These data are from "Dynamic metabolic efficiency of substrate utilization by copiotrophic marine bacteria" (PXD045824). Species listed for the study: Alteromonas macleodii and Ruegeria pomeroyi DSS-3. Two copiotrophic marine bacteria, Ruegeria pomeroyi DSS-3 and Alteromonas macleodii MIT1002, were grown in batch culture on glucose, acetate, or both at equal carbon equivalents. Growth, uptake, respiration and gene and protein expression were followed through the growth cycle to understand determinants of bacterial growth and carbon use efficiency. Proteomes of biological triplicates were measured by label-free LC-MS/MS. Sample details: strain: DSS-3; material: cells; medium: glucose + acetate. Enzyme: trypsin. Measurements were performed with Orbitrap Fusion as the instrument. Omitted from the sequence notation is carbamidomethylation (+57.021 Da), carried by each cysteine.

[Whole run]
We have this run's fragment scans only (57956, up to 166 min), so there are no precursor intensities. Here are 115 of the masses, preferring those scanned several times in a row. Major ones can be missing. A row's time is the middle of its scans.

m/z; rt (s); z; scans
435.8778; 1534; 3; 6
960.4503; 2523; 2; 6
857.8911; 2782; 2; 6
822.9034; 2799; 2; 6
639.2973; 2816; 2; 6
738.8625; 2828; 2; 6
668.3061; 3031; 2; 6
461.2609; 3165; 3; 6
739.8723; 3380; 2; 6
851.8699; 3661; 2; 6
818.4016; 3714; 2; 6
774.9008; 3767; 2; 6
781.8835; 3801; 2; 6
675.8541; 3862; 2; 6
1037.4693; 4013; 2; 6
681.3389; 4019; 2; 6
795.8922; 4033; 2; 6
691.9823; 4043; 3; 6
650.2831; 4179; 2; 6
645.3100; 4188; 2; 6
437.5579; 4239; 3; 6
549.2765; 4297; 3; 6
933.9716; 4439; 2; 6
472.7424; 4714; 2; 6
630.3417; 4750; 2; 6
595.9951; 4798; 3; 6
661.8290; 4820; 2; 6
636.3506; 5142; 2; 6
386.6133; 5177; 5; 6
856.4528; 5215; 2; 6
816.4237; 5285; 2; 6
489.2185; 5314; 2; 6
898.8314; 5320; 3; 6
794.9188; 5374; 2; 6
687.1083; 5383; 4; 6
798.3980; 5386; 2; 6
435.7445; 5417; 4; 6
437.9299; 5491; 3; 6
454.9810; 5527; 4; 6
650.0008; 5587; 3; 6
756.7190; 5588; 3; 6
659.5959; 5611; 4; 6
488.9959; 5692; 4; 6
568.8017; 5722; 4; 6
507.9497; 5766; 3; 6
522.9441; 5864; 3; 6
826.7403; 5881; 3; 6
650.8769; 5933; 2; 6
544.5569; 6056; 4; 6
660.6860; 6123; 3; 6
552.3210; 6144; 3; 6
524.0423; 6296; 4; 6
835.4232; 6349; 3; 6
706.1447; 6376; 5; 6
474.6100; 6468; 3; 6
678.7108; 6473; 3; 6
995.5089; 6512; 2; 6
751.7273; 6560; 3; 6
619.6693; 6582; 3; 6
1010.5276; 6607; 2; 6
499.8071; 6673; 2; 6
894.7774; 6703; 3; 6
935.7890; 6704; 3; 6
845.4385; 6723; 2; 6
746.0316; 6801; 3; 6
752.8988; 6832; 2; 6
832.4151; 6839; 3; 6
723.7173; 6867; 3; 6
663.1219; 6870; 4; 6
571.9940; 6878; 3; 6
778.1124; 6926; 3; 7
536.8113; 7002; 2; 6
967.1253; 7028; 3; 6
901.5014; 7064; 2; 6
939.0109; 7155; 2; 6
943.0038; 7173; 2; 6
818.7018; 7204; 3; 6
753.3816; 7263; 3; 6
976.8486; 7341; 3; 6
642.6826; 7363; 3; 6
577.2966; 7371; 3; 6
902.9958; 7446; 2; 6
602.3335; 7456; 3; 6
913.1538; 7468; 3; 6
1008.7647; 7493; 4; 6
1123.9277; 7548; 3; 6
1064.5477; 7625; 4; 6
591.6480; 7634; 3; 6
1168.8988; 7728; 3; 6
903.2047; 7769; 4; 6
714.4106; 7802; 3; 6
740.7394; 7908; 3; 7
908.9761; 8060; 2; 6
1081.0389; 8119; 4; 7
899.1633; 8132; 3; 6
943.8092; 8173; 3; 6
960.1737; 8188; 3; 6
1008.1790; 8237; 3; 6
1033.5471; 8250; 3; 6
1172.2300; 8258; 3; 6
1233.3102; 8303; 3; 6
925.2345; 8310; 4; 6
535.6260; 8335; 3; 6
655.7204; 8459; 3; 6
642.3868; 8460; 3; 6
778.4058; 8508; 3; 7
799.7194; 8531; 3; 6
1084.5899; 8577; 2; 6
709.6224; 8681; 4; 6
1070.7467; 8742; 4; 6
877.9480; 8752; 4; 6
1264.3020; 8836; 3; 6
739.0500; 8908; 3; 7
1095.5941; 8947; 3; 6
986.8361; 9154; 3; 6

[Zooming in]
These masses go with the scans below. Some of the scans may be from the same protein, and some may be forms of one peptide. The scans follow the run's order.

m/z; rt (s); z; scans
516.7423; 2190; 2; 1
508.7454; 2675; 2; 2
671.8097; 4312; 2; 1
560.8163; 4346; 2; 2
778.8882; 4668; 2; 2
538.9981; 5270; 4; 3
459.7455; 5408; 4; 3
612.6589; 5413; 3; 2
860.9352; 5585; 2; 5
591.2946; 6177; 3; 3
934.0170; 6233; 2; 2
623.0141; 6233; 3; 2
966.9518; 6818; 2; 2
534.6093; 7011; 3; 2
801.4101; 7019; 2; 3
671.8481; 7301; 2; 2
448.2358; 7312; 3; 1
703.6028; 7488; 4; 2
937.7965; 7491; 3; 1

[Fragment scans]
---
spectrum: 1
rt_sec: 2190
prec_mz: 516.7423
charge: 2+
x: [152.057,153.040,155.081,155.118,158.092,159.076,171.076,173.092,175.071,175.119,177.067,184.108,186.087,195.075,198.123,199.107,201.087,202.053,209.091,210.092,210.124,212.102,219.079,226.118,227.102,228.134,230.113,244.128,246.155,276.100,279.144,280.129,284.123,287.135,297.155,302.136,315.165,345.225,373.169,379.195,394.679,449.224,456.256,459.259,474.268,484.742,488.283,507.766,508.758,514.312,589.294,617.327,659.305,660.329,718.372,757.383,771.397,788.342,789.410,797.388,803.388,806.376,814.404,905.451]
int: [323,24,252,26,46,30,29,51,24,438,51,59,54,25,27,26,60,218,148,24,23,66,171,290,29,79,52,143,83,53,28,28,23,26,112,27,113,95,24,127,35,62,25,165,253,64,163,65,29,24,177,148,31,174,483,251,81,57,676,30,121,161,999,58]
Candidate sequences:
#1 AM(ox)GPADEVAR: 99%
Source protein: Nicotinate phosphoribosyltransferase (pncB, Q5LWQ2)
Fragment annotation:
y1: 175.119
y2: 246.155
y3: 345.225
y4: 474.268
y5: 589.294
y6: 660.329
y7: 757.383
y7++: 379.195
y8: 814.404
b2: 219.079
b3: 276.100
y1-NH3: 158.092
y4-H2O: 456.256
b2-CH4SO: 155.081
b3-CH4SO: 212.102
parent-CH4SO++: 484.742
int(GPA): 226.118
int(PAD): 284.123
Probable co-eluting peptide: DKATEALER (2+), giving b2 244.128, b3 315.165, y4 488.283, y5 617.327, y6 718.372, y7 789.410

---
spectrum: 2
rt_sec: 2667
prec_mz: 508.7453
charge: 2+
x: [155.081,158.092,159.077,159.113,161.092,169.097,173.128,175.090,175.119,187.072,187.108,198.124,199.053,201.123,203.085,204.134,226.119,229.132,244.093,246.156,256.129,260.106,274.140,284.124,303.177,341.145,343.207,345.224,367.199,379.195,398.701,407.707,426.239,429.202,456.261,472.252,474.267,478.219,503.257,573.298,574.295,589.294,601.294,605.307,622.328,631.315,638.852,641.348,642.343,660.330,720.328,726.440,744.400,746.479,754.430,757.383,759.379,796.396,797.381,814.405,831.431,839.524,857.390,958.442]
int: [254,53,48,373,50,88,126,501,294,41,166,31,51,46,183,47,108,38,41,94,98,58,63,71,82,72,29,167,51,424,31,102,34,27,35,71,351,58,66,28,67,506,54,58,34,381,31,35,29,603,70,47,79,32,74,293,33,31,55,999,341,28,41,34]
Compared with scan 1, the neutral mass is about 15.99 Da lighter. Shared peaks include scan 1's y2, y3, y4, y5, y6, y7, y7++ and y8. Moved by the same mass: that scan's b2 to 203.085, b3 to 260.106.
Candidate sequences:
#1 AMGPADEVAR: 99%
Source protein: Nicotinate phosphoribosyltransferase (pncB, Q5LWQ2)
Fragment annotation:
y1: 175.119
y2: 246.156
y3: 345.224
y4: 474.267
y5: 589.294
y6: 660.330
y7: 757.383
y7++: 379.195
y8: 814.405
y8++: 407.707
b2: 203.085
b3: 260.106
y1-NH3: 158.092
y2-NH3: 229.132
y4-H2O: 456.261
y8-H2O: 796.396
y8-NH3: 797.381
y8-H2O++: 398.701
a2: 175.090
int(GP): 155.081
int(AD-CO): 159.077
int(PA): 169.097
int(AD): 187.072
int(GPA): 226.119
int(PAD): 284.124
int(GPAD): 341.145

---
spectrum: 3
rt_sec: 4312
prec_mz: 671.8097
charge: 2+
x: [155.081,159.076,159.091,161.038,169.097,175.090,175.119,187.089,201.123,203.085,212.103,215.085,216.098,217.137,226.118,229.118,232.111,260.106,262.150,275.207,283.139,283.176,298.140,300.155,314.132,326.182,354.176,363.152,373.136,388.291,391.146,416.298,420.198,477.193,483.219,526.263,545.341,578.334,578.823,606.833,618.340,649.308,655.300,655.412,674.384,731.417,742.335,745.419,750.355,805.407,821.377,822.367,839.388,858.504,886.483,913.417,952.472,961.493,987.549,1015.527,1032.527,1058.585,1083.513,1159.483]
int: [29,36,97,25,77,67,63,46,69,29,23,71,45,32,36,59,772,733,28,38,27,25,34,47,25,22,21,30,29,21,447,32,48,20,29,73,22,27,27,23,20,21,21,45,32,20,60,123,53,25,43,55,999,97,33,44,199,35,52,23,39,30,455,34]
Candidate sequences:
#1 CVMLPSEYTSR: 99%
Source protein: Glutamine-dependent NAD(+) synthetase (nadE, Q5LWB6)
Fragment annotation:
y1: 175.119
y2: 262.150
y4: 526.263
y5: 655.300
y6: 742.335
y7: 839.388
y7++: 420.198
y8: 952.472
y9: 1083.513
b2: 260.106
b3: 391.146
y7-H2O: 821.377
y7-NH3: 822.367
b3-H2O: 373.136
a2: 232.111
a3: 363.152
int(PSE): 314.132
int(PSEY): 477.193
Probable co-eluting peptide: AGGPAEIAEELRK (2+), giving b4 283.139, b5 354.176, y3 416.298, b6 483.219, y4 545.341, y5 674.384, y6 745.419, y7 858.504, y8 987.549, y9 1058.585

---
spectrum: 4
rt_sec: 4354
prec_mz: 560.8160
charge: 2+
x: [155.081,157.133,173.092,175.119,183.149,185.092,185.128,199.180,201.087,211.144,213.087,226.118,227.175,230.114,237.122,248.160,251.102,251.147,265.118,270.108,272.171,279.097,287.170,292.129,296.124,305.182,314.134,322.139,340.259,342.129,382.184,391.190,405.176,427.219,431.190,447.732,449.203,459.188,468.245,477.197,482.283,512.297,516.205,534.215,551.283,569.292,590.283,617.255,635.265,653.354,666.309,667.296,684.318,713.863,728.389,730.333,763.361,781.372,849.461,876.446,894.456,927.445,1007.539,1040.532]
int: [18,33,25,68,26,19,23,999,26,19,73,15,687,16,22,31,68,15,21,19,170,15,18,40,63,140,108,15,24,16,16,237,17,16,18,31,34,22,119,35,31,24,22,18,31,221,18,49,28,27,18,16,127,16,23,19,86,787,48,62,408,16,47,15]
Candidate sequences:
#1 IILPDTYGTK: 99%
Source protein: Nicotinate phosphoribosyltransferase (pncB, Q5LWQ2)
Fragment annotation:
y2: 248.160
y3: 305.182
y4: 468.245
y5: 569.292
y6: 684.318
y7: 781.372
y7++: 391.190
y8: 894.456
y8++: 447.732
y9: 1007.539
b2: 227.175
b3: 340.259
y3-H2O: 287.170
y5-H2O: 551.283
y6-H2O: 666.309
y6-NH3: 667.296
y7-H2O: 763.361
y7-H2O++: 382.184
y8-H2O: 876.446
a2: 199.180
int(LP-CO): 183.149
int(PD-CO): 185.092
int(LP): 211.144
int(PD): 213.087
int(TY-CO): 237.122
int(TY): 265.118
int(PDT-H2O): 296.124
int(PDT): 314.134
int(TYG): 322.139
int(LPDT): 427.219
int(PDTY): 477.197
int(PDTYG): 534.215
int(PDTYGT): 635.265
Probable co-eluting peptide: APGYLHLQAMDHVAR (3+), giving y1 175.119, b3 226.118, y4 482.283, y8 927.445, y9 1040.532

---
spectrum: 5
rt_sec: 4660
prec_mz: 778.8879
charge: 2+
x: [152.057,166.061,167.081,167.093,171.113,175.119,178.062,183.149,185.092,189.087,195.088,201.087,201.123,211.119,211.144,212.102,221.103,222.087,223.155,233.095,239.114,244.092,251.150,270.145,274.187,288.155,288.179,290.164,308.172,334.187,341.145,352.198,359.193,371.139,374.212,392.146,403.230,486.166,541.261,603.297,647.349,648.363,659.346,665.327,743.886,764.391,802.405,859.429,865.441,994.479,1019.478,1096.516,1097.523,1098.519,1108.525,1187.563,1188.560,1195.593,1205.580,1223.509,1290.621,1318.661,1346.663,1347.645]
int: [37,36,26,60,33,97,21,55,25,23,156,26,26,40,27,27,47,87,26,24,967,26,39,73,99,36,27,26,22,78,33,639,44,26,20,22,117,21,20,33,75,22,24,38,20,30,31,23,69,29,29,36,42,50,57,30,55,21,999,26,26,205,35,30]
Candidate sequences:
#1 THLPNETVFDEVR: 99%
Source protein: Glutamine-dependent NAD(+) synthetase (nadE, Q5LWB6)
Fragment annotation:
y1: 175.119
y2: 274.187
y3: 403.230
y5: 665.327
y6: 764.391
y7: 865.441
y8: 994.479
y9: 1108.525
y10: 1205.580
y10++: 603.297
y11: 1318.661
b2: 239.114
b3: 352.198
y10-H2O: 1187.563
y10-NH3: 1188.560
b2-H2O: 221.103
b3-H2O: 334.187
a2: 211.119
int(LP-CO): 183.149
int(TV): 201.123
int(LP): 211.144
int(PN): 212.102
int(HL-CO): 223.155
int(NE): 244.092
int(HL): 251.150
int(PNE): 341.145
int(FDE): 392.146
int(PNETV): 541.261

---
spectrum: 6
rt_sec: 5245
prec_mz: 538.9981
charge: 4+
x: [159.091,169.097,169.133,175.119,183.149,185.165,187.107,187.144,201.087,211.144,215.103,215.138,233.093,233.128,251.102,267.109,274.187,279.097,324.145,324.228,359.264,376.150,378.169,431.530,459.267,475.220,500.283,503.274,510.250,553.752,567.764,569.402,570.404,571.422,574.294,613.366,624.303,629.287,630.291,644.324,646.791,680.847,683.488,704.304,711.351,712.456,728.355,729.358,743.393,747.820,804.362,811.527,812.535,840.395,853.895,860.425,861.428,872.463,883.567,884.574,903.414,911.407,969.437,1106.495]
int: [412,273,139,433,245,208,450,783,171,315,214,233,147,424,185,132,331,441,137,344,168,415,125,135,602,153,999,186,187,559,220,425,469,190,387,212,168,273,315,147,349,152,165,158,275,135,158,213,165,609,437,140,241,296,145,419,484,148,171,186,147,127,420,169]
Candidate sequences:
#1 APYDVLSDWHEEHDGNLR: 99%
Source protein: Nicotinate phosphoribosyltransferase (pncB, Q5LWQ2)
Fragment annotation:
y1: 175.119
y4: 459.267
y5: 574.294
y6: 711.351
y7: 840.395
y8: 969.437
y9: 1106.495
y9++: 553.752
y10++: 646.791
y10+++: 431.530
y11++: 704.304
y12++: 747.820
y13++: 804.362
y14++: 853.895
y15++: 911.407
b2: 169.097
b7-H2O: 728.355
int(PYD): 376.150
int(PYDV): 475.220
W immonium: 159.091

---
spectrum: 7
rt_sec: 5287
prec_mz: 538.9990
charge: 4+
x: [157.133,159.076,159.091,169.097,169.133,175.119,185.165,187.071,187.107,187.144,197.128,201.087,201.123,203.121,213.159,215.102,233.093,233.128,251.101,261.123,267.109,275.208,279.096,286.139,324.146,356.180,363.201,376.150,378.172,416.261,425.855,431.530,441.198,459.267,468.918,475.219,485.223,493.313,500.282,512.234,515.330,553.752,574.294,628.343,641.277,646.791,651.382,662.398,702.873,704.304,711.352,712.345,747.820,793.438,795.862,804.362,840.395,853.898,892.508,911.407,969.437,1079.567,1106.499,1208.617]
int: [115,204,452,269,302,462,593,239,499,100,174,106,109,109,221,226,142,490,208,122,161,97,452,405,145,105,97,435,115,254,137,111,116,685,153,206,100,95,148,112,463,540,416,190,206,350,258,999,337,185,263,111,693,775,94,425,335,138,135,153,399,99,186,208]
The same precursor as scan 6. Shared peaks include scan 6's y9++, y10++, y10+++, y11++, y12++, y13++, y14++ and y15++.
Candidate sequences:
#1 APYDVLSDWHEEHDGNLR: 99%
Source protein: Nicotinate phosphoribosyltransferase (pncB, Q5LWQ2)
Fragment annotation:
y1: 175.119
y4: 459.267
y5: 574.294
y6: 711.352
y6++: 356.180
y7: 840.395
y8: 969.437
y8++: 485.223
y9: 1106.499
y9++: 553.752
y10++: 646.791
y10+++: 431.530
y11++: 704.304
y12++: 747.820
y13++: 804.362
y14++: 853.898
y15++: 911.407
b2: 169.097
int(PYD): 376.150
int(PYDV): 475.219
W immonium: 159.091

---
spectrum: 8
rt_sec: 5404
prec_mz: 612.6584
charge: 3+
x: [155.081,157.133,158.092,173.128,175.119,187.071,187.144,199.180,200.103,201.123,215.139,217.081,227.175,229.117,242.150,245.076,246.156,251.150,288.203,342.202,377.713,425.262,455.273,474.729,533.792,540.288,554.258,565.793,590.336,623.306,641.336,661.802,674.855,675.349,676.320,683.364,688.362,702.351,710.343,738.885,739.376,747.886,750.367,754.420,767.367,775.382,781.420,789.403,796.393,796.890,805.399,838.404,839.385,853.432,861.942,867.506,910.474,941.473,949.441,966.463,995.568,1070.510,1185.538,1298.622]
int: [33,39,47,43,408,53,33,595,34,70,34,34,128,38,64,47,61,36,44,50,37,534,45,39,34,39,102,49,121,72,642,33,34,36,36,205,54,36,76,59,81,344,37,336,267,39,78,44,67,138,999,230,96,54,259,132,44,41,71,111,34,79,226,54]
Candidate sequences:
#1 IIDEGELREQLDHIR: 65%
#2 LIDEGELREQLDHIR: 35%
The I/L forms fit the peaks equally well.
Source protein: Nicotinate phosphoribosyltransferase (pncB, Q5LWQ2)
Fragment annotation, assuming the first:
y1: 175.119
y2: 288.203
y3: 425.262
y4: 540.288
y7: 910.474
y8++: 533.792
y9++: 590.336
y11++: 683.364
y12++: 747.886
y13++: 805.399
y14++: 861.942
b2: 227.175
b3: 342.202
y1-NH3: 158.092
y11-NH3++: 674.855
y12-H2O++: 738.885
y12-NH3++: 739.376
y13-H2O++: 796.393
y13-NH3++: 796.890
y14-NH3++: 853.432
a2: 199.180
int(EG): 187.071
int(ID-CO): 201.123
int(DE-CO): 217.081
int(ID): 229.117
int(QL): 242.150
int(DE): 245.076
int(HI): 251.150
Probable co-eluting peptide: RAGAVADILQAGGVTYDR (3+), giving b5 455.273, y4 554.258, b7 641.336, y6 710.343, b8 754.420, y7 767.367, y8 838.404, b9 867.506, y9 966.463, b10 995.568

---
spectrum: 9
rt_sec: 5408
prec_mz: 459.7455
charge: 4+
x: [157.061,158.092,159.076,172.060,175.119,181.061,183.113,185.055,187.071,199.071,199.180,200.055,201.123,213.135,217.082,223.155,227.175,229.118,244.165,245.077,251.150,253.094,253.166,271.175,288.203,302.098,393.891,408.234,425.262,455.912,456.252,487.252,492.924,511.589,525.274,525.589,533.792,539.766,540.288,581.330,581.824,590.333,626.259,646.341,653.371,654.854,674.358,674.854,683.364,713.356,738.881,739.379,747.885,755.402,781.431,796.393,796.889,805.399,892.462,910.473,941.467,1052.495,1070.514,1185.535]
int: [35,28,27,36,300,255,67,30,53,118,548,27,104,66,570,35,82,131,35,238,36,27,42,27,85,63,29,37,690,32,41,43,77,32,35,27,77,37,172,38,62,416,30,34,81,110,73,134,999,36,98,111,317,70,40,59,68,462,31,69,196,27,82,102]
Candidate sequences:
#1 IIDEGELREQLDHIR: 65%
#2 LIDEGELREQLDHIR: 35%
The I/L forms fit the peaks equally well.
Source protein: Nicotinate phosphoribosyltransferase (pncB, Q5LWQ2)
Fragment annotation, assuming the first:
y1: 175.119
y2: 288.203
y3: 425.262
y3++: 213.135
y4: 540.288
y5: 653.371
y6: 781.431
y7: 910.473
y8++: 533.792
y9++: 590.333
y9+++: 393.891
y10++: 654.854
y11++: 683.364
y11+++: 455.912
y12++: 747.885
y13++: 805.399
b2: 227.175
y1-NH3: 158.092
y2-NH3: 271.175
y3-NH3: 408.234
y7-H2O: 892.462
y8-NH3++: 525.274
y9-H2O++: 581.330
y9-NH3++: 581.824
y10-NH3++: 646.341
y11-H2O++: 674.358
y11-NH3++: 674.854
y12-H2O++: 738.881
y12-NH3++: 739.379
y13-H2O++: 796.393
y13-NH3++: 796.889
a2: 199.180
int(EG-CO): 159.076
int(EG): 187.071
int(ID-CO): 201.123
int(DE-CO): 217.082
int(HI-CO): 223.155
int(ID): 229.118
int(DE): 245.077
int(HI): 251.150
int(DH): 253.094
int(DEG): 302.098

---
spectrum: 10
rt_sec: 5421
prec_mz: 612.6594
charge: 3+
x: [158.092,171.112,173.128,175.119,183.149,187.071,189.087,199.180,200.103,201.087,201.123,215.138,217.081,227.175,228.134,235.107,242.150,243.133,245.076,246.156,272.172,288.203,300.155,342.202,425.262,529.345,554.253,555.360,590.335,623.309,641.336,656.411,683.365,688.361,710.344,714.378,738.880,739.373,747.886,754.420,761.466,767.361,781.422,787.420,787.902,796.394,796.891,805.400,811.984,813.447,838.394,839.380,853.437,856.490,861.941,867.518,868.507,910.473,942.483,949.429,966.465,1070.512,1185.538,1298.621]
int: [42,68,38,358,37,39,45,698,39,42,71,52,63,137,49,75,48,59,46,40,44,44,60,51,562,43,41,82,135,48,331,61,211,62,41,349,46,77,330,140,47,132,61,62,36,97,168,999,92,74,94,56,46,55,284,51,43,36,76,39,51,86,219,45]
Candidate sequences:
#1 IIDEGELREQLDHIR: 65%
#2 LIDEGELREQLDHIR: 35%
The I/L forms fit the peaks equally well.
Source protein: Nicotinate phosphoribosyltransferase (pncB, Q5LWQ2)
Fragment annotation, assuming the first:
y1: 175.119
y2: 288.203
y3: 425.262
y7: 910.473
y9++: 590.335
y11++: 683.365
y12++: 747.886
y13++: 805.400
y14++: 861.941
b2: 227.175
b3: 342.202
y1-NH3: 158.092
y12-H2O++: 738.880
y12-NH3++: 739.373
y13-H2O++: 796.394
y13-NH3++: 796.891
a2: 199.180
int(EG): 187.071
int(EL-CO): 215.138
int(DE-CO): 217.081
int(QL): 242.150
int(EL): 243.133
int(DE): 245.076
int(GEL): 300.155
Probable co-eluting peptide: RAGAVADILQAGGVTYDR (3+), giving y4 554.253, b7 641.336, y6 710.344, b8 754.420, y9 966.465

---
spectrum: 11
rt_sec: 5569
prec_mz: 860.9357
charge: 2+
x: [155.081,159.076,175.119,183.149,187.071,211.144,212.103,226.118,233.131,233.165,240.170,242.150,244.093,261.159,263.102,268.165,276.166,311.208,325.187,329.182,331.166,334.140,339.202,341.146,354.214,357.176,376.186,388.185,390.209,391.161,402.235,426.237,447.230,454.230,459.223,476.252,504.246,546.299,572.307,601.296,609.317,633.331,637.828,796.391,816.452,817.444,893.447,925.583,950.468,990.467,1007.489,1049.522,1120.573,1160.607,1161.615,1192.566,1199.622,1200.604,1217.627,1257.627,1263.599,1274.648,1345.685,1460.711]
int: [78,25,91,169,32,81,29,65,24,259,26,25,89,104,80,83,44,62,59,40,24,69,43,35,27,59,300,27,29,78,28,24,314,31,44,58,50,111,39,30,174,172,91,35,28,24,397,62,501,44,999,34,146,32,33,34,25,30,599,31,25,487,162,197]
Candidate sequences:
#1 IFDAGPLGGPYSVGNTR: 99%
Source protein: Glutamine-dependent NAD(+) synthetase (nadE, Q5LWB6)
Fragment annotation:
y1: 175.119
y2: 276.166
y3: 390.209
y5: 546.299
y6: 633.331
y7: 796.391
y8: 893.447
y9: 950.468
y10: 1007.489
y11: 1120.573
y12: 1217.627
y12++: 609.317
y13++: 637.828
y14: 1345.685
y15: 1460.711
b2: 261.159
b3: 376.186
b5: 504.246
b6: 601.296
b13: 1274.648
y10-NH3: 990.467
y12-H2O: 1199.622
y12-NH3: 1200.604
y13-NH3: 1257.627
a2: 233.165
a5: 476.252
int(GP): 155.081
int(DA-CO): 159.076
int(PL-CO): 183.149
int(DA): 187.071
int(PL): 211.144
int(GGP): 212.103
int(AGP): 226.118
int(DAG): 244.093
int(FD): 263.102
int(GPL): 268.165
int(GPLG): 325.187
int(FDA): 334.140
int(AGPL): 339.202
int(DAGP): 341.146
int(FDAG): 391.161

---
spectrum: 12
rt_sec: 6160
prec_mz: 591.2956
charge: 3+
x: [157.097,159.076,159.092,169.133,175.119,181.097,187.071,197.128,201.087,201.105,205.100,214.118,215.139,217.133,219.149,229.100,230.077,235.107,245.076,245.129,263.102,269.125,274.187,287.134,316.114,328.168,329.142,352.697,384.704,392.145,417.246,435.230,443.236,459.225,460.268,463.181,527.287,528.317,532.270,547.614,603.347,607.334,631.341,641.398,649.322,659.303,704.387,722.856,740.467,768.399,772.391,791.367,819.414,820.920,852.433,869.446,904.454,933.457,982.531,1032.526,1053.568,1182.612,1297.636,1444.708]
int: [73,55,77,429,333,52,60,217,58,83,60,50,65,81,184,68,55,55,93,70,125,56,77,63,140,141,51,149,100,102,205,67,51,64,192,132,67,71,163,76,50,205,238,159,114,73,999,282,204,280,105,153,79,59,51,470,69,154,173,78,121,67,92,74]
Candidate sequences:
#1 MPVFDEAITHVDLER: 99%
Source protein: Glutamine-dependent NAD(+) synthetase (nadE, Q5LWB6)
Fragment annotation:
y1: 175.119
y3: 417.246
y4: 532.270
y5: 631.341
y6: 768.399
y6++: 384.704
y7: 869.446
y7++: 435.230
y8: 982.531
y9: 1053.568
y9++: 527.287
y10: 1182.612
y11: 1297.636
y11++: 649.322
y12: 1444.708
y12++: 722.856
y13++: 772.391
y14++: 820.920
y14+++: 547.614
b2: 229.100
b3: 328.168
y2-NH3: 287.134
a2: 201.105
int(DEA): 316.114
int(FDE): 392.145
int(PVFD): 459.225
int(FDEA): 463.181
int(PVFDEA): 659.303
Probable co-eluting peptide: LKGQTLVVNDPFWVR (3+), giving y2 274.187, y3 460.268, b5 528.317, y4 607.334, b6 641.398, y5 704.387, b7 740.467, y6 819.414, y7 933.457, y8 1032.526

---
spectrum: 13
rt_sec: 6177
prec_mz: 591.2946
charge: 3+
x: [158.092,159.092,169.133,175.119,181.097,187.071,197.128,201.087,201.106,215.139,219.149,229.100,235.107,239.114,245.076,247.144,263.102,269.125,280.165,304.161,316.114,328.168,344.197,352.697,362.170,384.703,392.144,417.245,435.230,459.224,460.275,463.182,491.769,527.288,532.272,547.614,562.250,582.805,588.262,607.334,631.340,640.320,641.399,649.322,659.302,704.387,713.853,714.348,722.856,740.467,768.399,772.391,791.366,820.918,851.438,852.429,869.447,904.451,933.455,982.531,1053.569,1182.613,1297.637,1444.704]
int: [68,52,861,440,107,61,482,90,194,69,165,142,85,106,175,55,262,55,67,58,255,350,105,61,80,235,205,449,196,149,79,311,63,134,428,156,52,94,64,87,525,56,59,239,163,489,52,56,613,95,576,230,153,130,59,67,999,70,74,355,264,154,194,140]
Same precursor as scan 12 and at about the same time. Recurring here: scan 12's y10, y11, y11++, y12, y12++, y13++, y14++ and y14+++.
Candidate sequences:
#1 MPVFDEAITHVDLER: 99%
Source protein: Glutamine-dependent NAD(+) synthetase (nadE, Q5LWB6)
Fragment annotation:
y1: 175.119
y2: 304.161
y3: 417.245
y4: 532.272
y5: 631.340
y6: 768.399
y6++: 384.703
y7: 869.447
y7++: 435.230
y8: 982.531
y8++: 491.769
y9: 1053.569
y9++: 527.288
y10: 1182.613
y11: 1297.637
y11++: 649.322
y12: 1444.704
y12++: 722.856
y13++: 772.391
y14++: 820.918
y14+++: 547.614
b2: 229.100
b3: 328.168
y1-NH3: 158.092
y7-H2O: 851.438
y10-H2O++: 582.805
y11-H2O++: 640.320
y12-H2O++: 713.853
y12-NH3++: 714.348
a2: 201.106
int(PV-CO): 169.133
int(PV): 197.128
int(EA): 201.087
int(IT): 215.139
int(VF-CO): 219.149
int(FD-CO): 235.107
int(TH): 239.114
int(DE): 245.076
int(VF): 247.144
int(FD): 263.102
int(DEA): 316.114
int(PVF): 344.197
int(VFD): 362.170
int(FDE): 392.144
int(PVFD): 459.224
int(FDEA): 463.182
int(PVFDE): 588.262
int(PVFDEA): 659.302
Probable co-eluting peptide: LKGQTLVVNDPFWVR (3+), giving y4 607.334, b6 641.399, y5 704.387, b7 740.467, y7 933.455

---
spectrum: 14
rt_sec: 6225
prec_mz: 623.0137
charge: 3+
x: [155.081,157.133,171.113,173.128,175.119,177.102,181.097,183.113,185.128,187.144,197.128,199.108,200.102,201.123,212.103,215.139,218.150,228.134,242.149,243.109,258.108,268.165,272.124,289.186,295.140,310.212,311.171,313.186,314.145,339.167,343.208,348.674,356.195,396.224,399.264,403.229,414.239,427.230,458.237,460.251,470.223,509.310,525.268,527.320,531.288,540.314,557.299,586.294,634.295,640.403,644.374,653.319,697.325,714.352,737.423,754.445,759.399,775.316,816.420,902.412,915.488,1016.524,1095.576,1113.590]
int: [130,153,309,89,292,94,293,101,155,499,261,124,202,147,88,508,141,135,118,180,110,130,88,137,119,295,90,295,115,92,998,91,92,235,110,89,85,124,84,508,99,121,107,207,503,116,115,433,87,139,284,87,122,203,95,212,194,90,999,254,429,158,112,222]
Candidate sequences:
#1 ITLAQLNPTVGDLAGNAAK: 99%
Source protein: Glutamine-dependent NAD(+) synthetase (nadE, Q5LWB6)
Fragment annotation:
y2: 218.150
y3: 289.186
y4: 403.229
y5: 460.251
y6: 531.288
y7: 644.374
y8: 759.399
y9: 816.420
y10: 915.488
y12: 1113.590
y12++: 557.299
b2: 215.139
b4: 399.264
b5: 527.320
b6: 640.403
b7: 754.445
y2-NH3: 201.123
y12-H2O: 1095.576
b2-H2O: 197.128
b3-H2O: 310.212
b5-H2O: 509.310
b7-NH3: 737.423
a2: 187.144
int(LA-CO): 157.133
int(PT-CO): 171.113
int(PT-H2O): 181.097
int(LA): 185.128
int(PT): 199.108
int(AQ): 200.102
int(NP): 212.103
int(LN): 228.134
int(QL): 242.149
int(AGN): 243.109
int(VGD): 272.124
int(LAQ): 313.186
int(AGNA): 314.145
int(QLN): 356.195
int(AQLN): 427.230
int(PTVGD): 470.223
Probable co-eluting peptide: AADPGIQSLLGMQGADPAR (3+), giving y1 175.119, b3 258.108, y3 343.208, y4 458.237, b6 525.268, y6 586.294, y7 714.352, y9 902.412

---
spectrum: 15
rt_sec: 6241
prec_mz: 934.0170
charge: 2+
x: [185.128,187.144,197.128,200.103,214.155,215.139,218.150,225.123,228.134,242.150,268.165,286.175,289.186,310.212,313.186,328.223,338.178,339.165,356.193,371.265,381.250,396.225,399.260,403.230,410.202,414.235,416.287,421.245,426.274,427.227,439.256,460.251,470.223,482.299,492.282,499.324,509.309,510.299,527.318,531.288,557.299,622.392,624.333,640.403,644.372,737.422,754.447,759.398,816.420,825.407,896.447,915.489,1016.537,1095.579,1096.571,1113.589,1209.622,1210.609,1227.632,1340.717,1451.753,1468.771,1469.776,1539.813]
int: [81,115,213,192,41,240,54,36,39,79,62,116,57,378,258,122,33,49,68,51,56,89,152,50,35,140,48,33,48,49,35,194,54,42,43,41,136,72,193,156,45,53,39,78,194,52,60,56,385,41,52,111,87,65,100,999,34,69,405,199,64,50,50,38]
The same neutral mass as scan 14, in a different charge state and at about the same time. Recurring here: that scan's y5, y6, y7, y8, y9, y10, y12 and y12++.
Candidate sequences:
#1 ITLAQLNPTVGDLAGNAAK: 99%
Source protein: Glutamine-dependent NAD(+) synthetase (nadE, Q5LWB6)
Fragment annotation:
y2: 218.150
y3: 289.186
y4: 403.230
y5: 460.251
y6: 531.288
y7: 644.372
y8: 759.398
y9: 816.420
y10: 915.489
y11: 1016.537
y12: 1113.589
y12++: 557.299
y13: 1227.632
y14: 1340.717
y15: 1468.771
y16: 1539.813
b2: 215.139
b3: 328.223
b4: 399.260
b5: 527.318
b6: 640.403
b7: 754.447
y12-H2O: 1095.579
y12-NH3: 1096.571
y13-H2O: 1209.622
y13-NH3: 1210.609
y15-NH3: 1451.753
b2-H2O: 197.128
b3-H2O: 310.212
b4-H2O: 381.250
b5-H2O: 509.309
b6-H2O: 622.392
b7-NH3: 737.422
a2: 187.144
a4: 371.265
a5: 499.324
int(LA): 185.128
int(AQ): 200.103
int(QL-CO): 214.155
int(LN): 228.134
int(QL): 242.150
int(TLA-H2O): 268.165
int(TLA): 286.175
int(LAQ): 313.186
int(QLN): 356.193
int(TLAQ): 414.235
int(LAQL): 426.274
int(AQLN): 427.227
int(PTVGD): 470.223
y15 iso1: 1469.776

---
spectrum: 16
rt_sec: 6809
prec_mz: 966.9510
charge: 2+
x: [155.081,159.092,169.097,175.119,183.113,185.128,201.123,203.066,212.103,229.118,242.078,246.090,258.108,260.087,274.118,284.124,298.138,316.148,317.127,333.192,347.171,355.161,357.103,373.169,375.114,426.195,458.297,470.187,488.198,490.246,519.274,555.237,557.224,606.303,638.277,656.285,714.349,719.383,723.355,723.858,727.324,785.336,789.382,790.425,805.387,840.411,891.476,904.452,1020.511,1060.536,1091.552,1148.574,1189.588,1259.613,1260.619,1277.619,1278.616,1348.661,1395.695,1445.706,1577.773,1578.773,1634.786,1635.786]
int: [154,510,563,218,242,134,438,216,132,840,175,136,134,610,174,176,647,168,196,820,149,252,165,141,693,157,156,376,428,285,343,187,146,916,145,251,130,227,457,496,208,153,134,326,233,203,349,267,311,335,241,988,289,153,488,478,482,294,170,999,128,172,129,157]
Candidate sequences:
#1 IDSGDPAEGAETAISWWK: 99%
Source protein: Nicotinate phosphoribosyltransferase (pncB, Q5LWQ2)
Fragment annotation:
y2: 333.192
y3: 519.274
y4: 606.303
y5: 719.383
y6: 790.425
y7: 891.476
y8: 1020.511
y9: 1091.552
y10: 1148.574
y11: 1277.619
y12: 1348.661
y13: 1445.706
y13++: 723.355
b2: 229.118
b3: 316.148
b4: 373.169
b5: 488.198
b7: 656.285
b8: 785.336
y11-H2O: 1259.613
y13-H2O++: 714.349
b3-H2O: 298.138
b4-H2O: 355.161
b5-H2O: 470.187
b7-H2O: 638.277
a2: 201.123
int(PA): 169.097
int(AI): 185.128
int(DS): 203.066
int(DSG-H2O): 242.078
int(AEG): 258.108
int(DSG): 260.087
int(SW): 274.118
int(DPA): 284.124
int(DSGD): 375.114
int(PAEGA): 426.195
int(PAEGAE): 555.237
W immonium: 159.092
y13++ iso1: 723.858
y11 iso1: 1278.616

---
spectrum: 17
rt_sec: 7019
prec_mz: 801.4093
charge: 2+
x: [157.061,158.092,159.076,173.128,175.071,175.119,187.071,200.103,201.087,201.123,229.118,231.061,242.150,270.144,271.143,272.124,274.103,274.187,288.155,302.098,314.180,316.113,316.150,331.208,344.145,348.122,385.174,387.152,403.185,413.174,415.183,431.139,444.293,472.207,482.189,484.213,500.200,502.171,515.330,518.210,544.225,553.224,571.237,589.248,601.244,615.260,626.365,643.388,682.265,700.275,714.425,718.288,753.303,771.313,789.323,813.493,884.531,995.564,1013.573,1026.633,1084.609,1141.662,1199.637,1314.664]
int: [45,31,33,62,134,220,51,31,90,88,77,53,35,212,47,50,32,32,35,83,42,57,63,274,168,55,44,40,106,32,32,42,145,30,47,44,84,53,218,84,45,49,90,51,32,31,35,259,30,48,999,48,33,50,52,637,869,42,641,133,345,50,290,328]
Candidate sequences:
#1 SSLDDAEAVAQALGVR: 99%
Source protein: Glutamine-dependent NAD(+) synthetase (nadE, Q5LWB6)
Fragment annotation:
y1: 175.119
y2: 274.187
y3: 331.208
y4: 444.293
y5: 515.330
y6: 643.388
y7: 714.425
y8: 813.493
y9: 884.531
y10: 1013.573
y11: 1084.609
y12: 1199.637
y13: 1314.664
b2: 175.071
b3: 288.155
b4: 403.185
b5: 518.210
b6: 589.248
b7: 718.288
b8: 789.323
y1-NH3: 158.092
y3-NH3: 314.180
y6-NH3: 626.365
y10-H2O: 995.564
b2-H2O: 157.061
b3-H2O: 270.144
b4-H2O: 385.174
b5-H2O: 500.200
b6-H2O: 571.237
b7-H2O: 700.275
b8-H2O: 771.313
int(DA-CO): 159.076
int(SL-CO): 173.128
int(DA): 187.071
int(AQ): 200.103
int(AE): 201.087
int(SL): 201.123
int(LD): 229.118
int(DD): 231.061
int(AVA): 242.150
int(AEA): 272.124
int(DDA): 302.098
int(DAE): 316.113
int(SLD): 316.150
int(LDD): 344.145
int(DAEA): 387.152
int(LDDA): 415.183
int(DDAE): 431.139

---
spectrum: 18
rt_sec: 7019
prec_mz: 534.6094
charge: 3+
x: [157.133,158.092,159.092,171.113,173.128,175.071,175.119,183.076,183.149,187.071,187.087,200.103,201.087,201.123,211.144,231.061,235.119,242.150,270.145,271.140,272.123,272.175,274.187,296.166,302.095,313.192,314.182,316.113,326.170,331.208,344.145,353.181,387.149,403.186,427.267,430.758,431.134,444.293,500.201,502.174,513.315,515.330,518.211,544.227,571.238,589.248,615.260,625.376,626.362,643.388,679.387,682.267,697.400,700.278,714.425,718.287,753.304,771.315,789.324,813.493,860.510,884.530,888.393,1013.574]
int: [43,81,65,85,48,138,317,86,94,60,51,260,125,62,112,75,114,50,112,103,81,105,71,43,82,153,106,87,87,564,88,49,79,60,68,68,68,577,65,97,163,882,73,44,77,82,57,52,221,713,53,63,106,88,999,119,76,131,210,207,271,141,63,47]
The same neutral mass as scan 17, at another charge and at about the same time. Recurring here: scan 17's y3, y4, y5, y6, y7, y8, y9 and y10.
Candidate sequences:
#1 SSLDDAEAVAQALGVR: 99%
Source protein: Glutamine-dependent NAD(+) synthetase (nadE, Q5LWB6)
Fragment annotation:
y1: 175.119
y2: 274.187
y3: 331.208
y4: 444.293
y5: 515.330
y6: 643.388
y7: 714.425
y8: 813.493
y9: 884.530
y10: 1013.574
b2: 175.071
b4: 403.186
b5: 518.211
b6: 589.248
b7: 718.287
b8: 789.324
b9: 888.393
y1-NH3: 158.092
y3-NH3: 314.182
y4-NH3: 427.267
y6-NH3: 626.362
y7-NH3: 697.400
b3-H2O: 270.145
b5-H2O: 500.201
b6-H2O: 571.238
b7-H2O: 700.278
b8-H2O: 771.315
int(AV): 171.113
int(SL-CO): 173.128
int(AE-H2O): 183.076
int(DA): 187.071
int(AQ): 200.103
int(AE): 201.087
int(SL): 201.123
int(DD): 231.061
int(AVA): 242.150
int(AQA): 271.140
int(AEA): 272.123
int(DDA): 302.095
int(DAE): 316.113
int(LDD): 344.145
int(DAEA): 387.149

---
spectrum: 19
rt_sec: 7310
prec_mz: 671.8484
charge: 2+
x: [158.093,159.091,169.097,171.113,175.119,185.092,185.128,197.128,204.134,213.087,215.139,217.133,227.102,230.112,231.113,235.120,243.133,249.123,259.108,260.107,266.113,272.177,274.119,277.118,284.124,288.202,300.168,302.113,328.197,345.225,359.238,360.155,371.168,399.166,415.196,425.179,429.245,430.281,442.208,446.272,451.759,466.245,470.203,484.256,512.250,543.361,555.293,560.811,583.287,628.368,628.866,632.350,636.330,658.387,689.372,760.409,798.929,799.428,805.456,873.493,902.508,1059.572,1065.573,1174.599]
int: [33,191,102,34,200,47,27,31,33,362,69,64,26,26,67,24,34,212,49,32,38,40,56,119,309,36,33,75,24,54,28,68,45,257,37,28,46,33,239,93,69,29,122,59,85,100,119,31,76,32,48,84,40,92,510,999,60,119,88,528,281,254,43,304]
Candidate sequences:
#1 APDWLAGWTGIR: 99%
Source protein: Nicotinate phosphoribosyltransferase (pncB, Q5LWQ2)
Fragment annotation:
y1: 175.119
y2: 288.202
y3: 345.225
y4: 446.272
y5: 632.350
y6: 689.372
y7: 760.409
y8: 873.493
y9: 1059.572
y10: 1174.599
y11++: 636.330
b2: 169.097
b3: 284.124
b4: 470.203
b5: 583.287
y1-NH3: 158.093
y3-NH3: 328.197
y4-NH3: 429.245
b3-H2O: 266.113
a4: 442.208
a5: 555.293
int(GI): 171.113
int(PD-CO): 185.092
int(LA): 185.128
int(PD): 213.087
int(WL-CO): 272.177
int(DW-CO): 274.119
int(WL): 300.168
int(DW): 302.113
int(PDW): 399.166
int(DWL): 415.196
int(PDWL): 512.250
W immonium: 159.091

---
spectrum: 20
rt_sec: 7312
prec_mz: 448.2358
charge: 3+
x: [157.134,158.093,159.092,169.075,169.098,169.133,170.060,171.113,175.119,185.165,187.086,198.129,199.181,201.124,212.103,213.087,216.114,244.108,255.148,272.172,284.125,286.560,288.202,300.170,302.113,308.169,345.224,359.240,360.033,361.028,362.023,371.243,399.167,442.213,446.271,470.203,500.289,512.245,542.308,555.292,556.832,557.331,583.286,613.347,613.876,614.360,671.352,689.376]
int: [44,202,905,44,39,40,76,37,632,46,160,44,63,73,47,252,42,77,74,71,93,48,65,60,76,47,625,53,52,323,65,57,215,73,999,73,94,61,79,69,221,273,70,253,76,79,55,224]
Same neutral mass as scan 19, in a different charge state and at about the same time. Recurring here: that scan's b3, b4, b5, y1, y2, y3, y4 and y6.
Candidate sequences:
#1 APDWLAGWTGIR: 99%
Source protein: Nicotinate phosphoribosyltransferase (pncB, Q5LWQ2)
Fragment annotation:
y1: 175.119
y2: 288.202
y3: 345.224
y4: 446.271
y6: 689.376
b2: 169.098
b3: 284.125
b4: 470.203
b5: 583.286
y1-NH3: 158.093
y5-NH3++: 308.169
a5: 555.292
int(GI): 171.113
int(PD): 213.087
int(GW-CO): 216.114
int(GW): 244.108
int(WL): 300.170
int(DW): 302.113
int(PDW): 399.167
W immonium: 159.092

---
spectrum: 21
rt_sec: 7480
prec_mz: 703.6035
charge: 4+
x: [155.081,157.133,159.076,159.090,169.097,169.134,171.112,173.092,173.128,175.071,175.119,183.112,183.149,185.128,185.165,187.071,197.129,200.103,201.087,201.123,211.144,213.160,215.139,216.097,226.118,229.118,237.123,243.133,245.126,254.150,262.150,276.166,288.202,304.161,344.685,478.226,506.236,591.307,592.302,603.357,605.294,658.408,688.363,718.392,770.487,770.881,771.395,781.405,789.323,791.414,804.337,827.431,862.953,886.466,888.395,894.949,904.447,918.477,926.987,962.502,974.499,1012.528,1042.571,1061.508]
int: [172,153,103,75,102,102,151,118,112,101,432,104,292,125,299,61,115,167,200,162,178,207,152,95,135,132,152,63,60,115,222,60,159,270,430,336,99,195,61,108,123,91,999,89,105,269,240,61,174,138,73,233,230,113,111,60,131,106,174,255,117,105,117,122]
Compared with scan 18, the neutral mass is about 1209.58 Da heavier. Shared peaks include scan 18's b2, b8, b9 and y1.
Candidate sequences:
#1 SSLDDAEAVAQALGVRYDYVPISESR: 90%
Source protein: Glutamine-dependent NAD(+) synthetase (nadE, Q5LWB6)
Fragment annotation:
y1: 175.119
y2: 262.150
y4: 478.226
y5: 591.307
y6: 688.363
y6++: 344.685
y13++: 770.881
y14++: 827.431
y15++: 862.953
y16++: 926.987
y17++: 962.502
b2: 175.071
b8: 789.323
b9: 888.395
y2-NH3: 245.126
y16-NH3++: 918.477
int(AL-CO): 157.133
int(DA-CO): 159.076
int(VP-CO): 169.134
int(AV): 171.112
int(AE-CO): 173.092
int(SL-CO): 173.128
int(SL-H2O): 183.112
int(PI-CO): 183.149
int(AL): 185.128
int(DA): 187.071
int(VP): 197.129
int(AQ): 200.103
int(AE): 201.087
int(SL): 201.123
int(PI): 211.144
int(LD): 229.118

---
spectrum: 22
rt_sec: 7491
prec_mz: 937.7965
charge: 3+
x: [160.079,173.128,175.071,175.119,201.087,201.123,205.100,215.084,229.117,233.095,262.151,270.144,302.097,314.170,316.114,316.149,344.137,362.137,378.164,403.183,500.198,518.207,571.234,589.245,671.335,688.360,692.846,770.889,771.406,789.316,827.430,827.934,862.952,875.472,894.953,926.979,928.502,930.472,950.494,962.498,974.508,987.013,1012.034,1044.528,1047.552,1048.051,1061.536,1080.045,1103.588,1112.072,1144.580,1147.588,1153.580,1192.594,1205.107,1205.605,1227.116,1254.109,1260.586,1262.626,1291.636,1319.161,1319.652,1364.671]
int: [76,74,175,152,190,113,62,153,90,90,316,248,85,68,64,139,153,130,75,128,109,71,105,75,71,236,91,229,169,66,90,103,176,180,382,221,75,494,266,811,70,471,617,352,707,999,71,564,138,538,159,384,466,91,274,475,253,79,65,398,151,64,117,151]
Same neutral mass as scan 21, at another charge and at about the same time. The peaks in common include scan 21's y1, y2, y6, y13++, y14++, y15++, y16++ and y17++.
Candidate sequences:
#1 SSLDDAEAVAQALGVRYDYVPISESR: 99%
Source protein: Glutamine-dependent NAD(+) synthetase (nadE, Q5LWB6)
Fragment annotation:
y1: 175.119
y2: 262.151
y6: 688.360
y8: 950.494
y11++: 692.846
y13++: 770.889
y14++: 827.430
y15++: 862.952
y16++: 926.979
y17++: 962.498
y18++: 1012.034
y19++: 1047.552
y20++: 1112.072
y21++: 1147.588
y22++: 1205.107
y23++: 1262.626
b2: 175.071
b4: 403.183
b5: 518.207
b6: 589.245
y6-NH3: 671.335
y23-NH3++: 1254.109
b3-H2O: 270.144
b5-H2O: 500.198
b6-H2O: 571.234
int(SL-CO): 173.128
int(AE): 201.087
int(SL): 201.123
int(LD): 229.117
int(DDA): 302.097
int(DAE): 316.114
int(SLD): 316.149
int(DYV): 378.164
y14++ iso1: 827.934
y19++ iso1: 1048.051
y22++ iso1: 1205.605

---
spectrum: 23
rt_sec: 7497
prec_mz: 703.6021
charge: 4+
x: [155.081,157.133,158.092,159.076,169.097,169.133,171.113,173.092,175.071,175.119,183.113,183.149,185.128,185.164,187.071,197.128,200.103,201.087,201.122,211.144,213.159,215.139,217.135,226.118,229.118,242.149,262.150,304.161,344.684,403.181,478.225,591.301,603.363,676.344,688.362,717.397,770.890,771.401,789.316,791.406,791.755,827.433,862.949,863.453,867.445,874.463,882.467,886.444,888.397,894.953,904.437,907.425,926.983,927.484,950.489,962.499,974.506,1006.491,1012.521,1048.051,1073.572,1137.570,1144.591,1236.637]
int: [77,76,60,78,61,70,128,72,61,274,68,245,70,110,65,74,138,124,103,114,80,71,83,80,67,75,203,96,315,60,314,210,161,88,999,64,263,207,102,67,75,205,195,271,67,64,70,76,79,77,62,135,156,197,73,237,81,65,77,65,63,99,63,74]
Same precursor as scan 21 and at about the same time. The peaks in common include scan 21's y4, y6, y6++, y13++, y14++, y15++, y16++ and y17++.
Candidate sequences:
#1 SSLDDAEAVAQALGVRYDYVPISESR: 99%
Source protein: Glutamine-dependent NAD(+) synthetase (nadE, Q5LWB6)
Fragment annotation:
y1: 175.119
y2: 262.150
y4: 478.225
y6: 688.362
y6++: 344.684
y8: 950.489
y13++: 770.890
y14++: 827.433
y15++: 862.949
y16++: 926.983
y17++: 962.499
b2: 175.071
b4: 403.181
b9: 888.397
y1-NH3: 158.092
int(AL-CO): 157.133
int(DA-CO): 159.076
int(VP-CO): 169.133
int(AV): 171.113
int(AE-CO): 173.092
int(SL-H2O): 183.113
int(PI-CO): 183.149
int(AL): 185.128
int(DA): 187.071
int(VP): 197.128
int(AQ): 200.103
int(AE): 201.087
int(SL): 201.122
int(PI): 211.144
int(LD): 229.118
int(AVA): 242.149
y15++ iso1: 863.453
y16++ iso1: 927.484

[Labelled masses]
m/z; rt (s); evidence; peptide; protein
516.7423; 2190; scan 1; AM(ox)GPADEVAR; pncB
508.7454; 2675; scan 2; AMGPADEVAR; pncB
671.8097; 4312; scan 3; CVMLPSEYTSR; nadE
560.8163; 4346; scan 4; IILPDTYGTK; pncB
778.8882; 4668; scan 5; THLPNETVFDEVR; nadE
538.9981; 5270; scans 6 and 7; APYDVLSDWHEEHDGNLR; pncB
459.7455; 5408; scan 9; IIDEGELREQLDHIR (I or L uncertain); pncB
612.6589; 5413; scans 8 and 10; IIDEGELREQLDHIR (I or L uncertain); pncB
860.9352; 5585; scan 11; IFDAGPLGGPYSVGNTR; nadE
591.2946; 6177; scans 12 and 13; MPVFDEAITHVDLER; nadE
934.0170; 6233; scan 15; ITLAQLNPTVGDLAGNAAK; nadE
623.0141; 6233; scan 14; ITLAQLNPTVGDLAGNAAK; nadE
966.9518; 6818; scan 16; IDSGDPAEGAETAISWWK; pncB
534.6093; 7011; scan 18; SSLDDAEAVAQALGVR; nadE
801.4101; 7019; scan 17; SSLDDAEAVAQALGVR; nadE
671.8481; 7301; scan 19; APDWLAGWTGIR; pncB
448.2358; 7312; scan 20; APDWLAGWTGIR; pncB
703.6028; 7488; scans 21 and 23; SSLDDAEAVAQALGVRYDYVPISESR; nadE
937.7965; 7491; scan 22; SSLDDAEAVAQALGVRYDYVPISESR; nadE

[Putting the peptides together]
- Scans 1, 2, 4, 6, 7, 8, 9, 10, 16, 19 and 20: 6 peptides of Nicotinate phosphoribosyltransferase (pncB, Q5LWQ2). These scans cover residues 78-92, 276-303, 309-338 and 421-430 of its 447 residues.
- Scans 3, 5, 11, 12, 13, 14, 15, 17, 18, 21, 22 and 23: 7 peptides of Glutamine-dependent NAD(+) synthetase (nadE, Q5LWB6). These scans cover residues 7-25, 114-143, 231-245 and 315-351 of its 552 residues.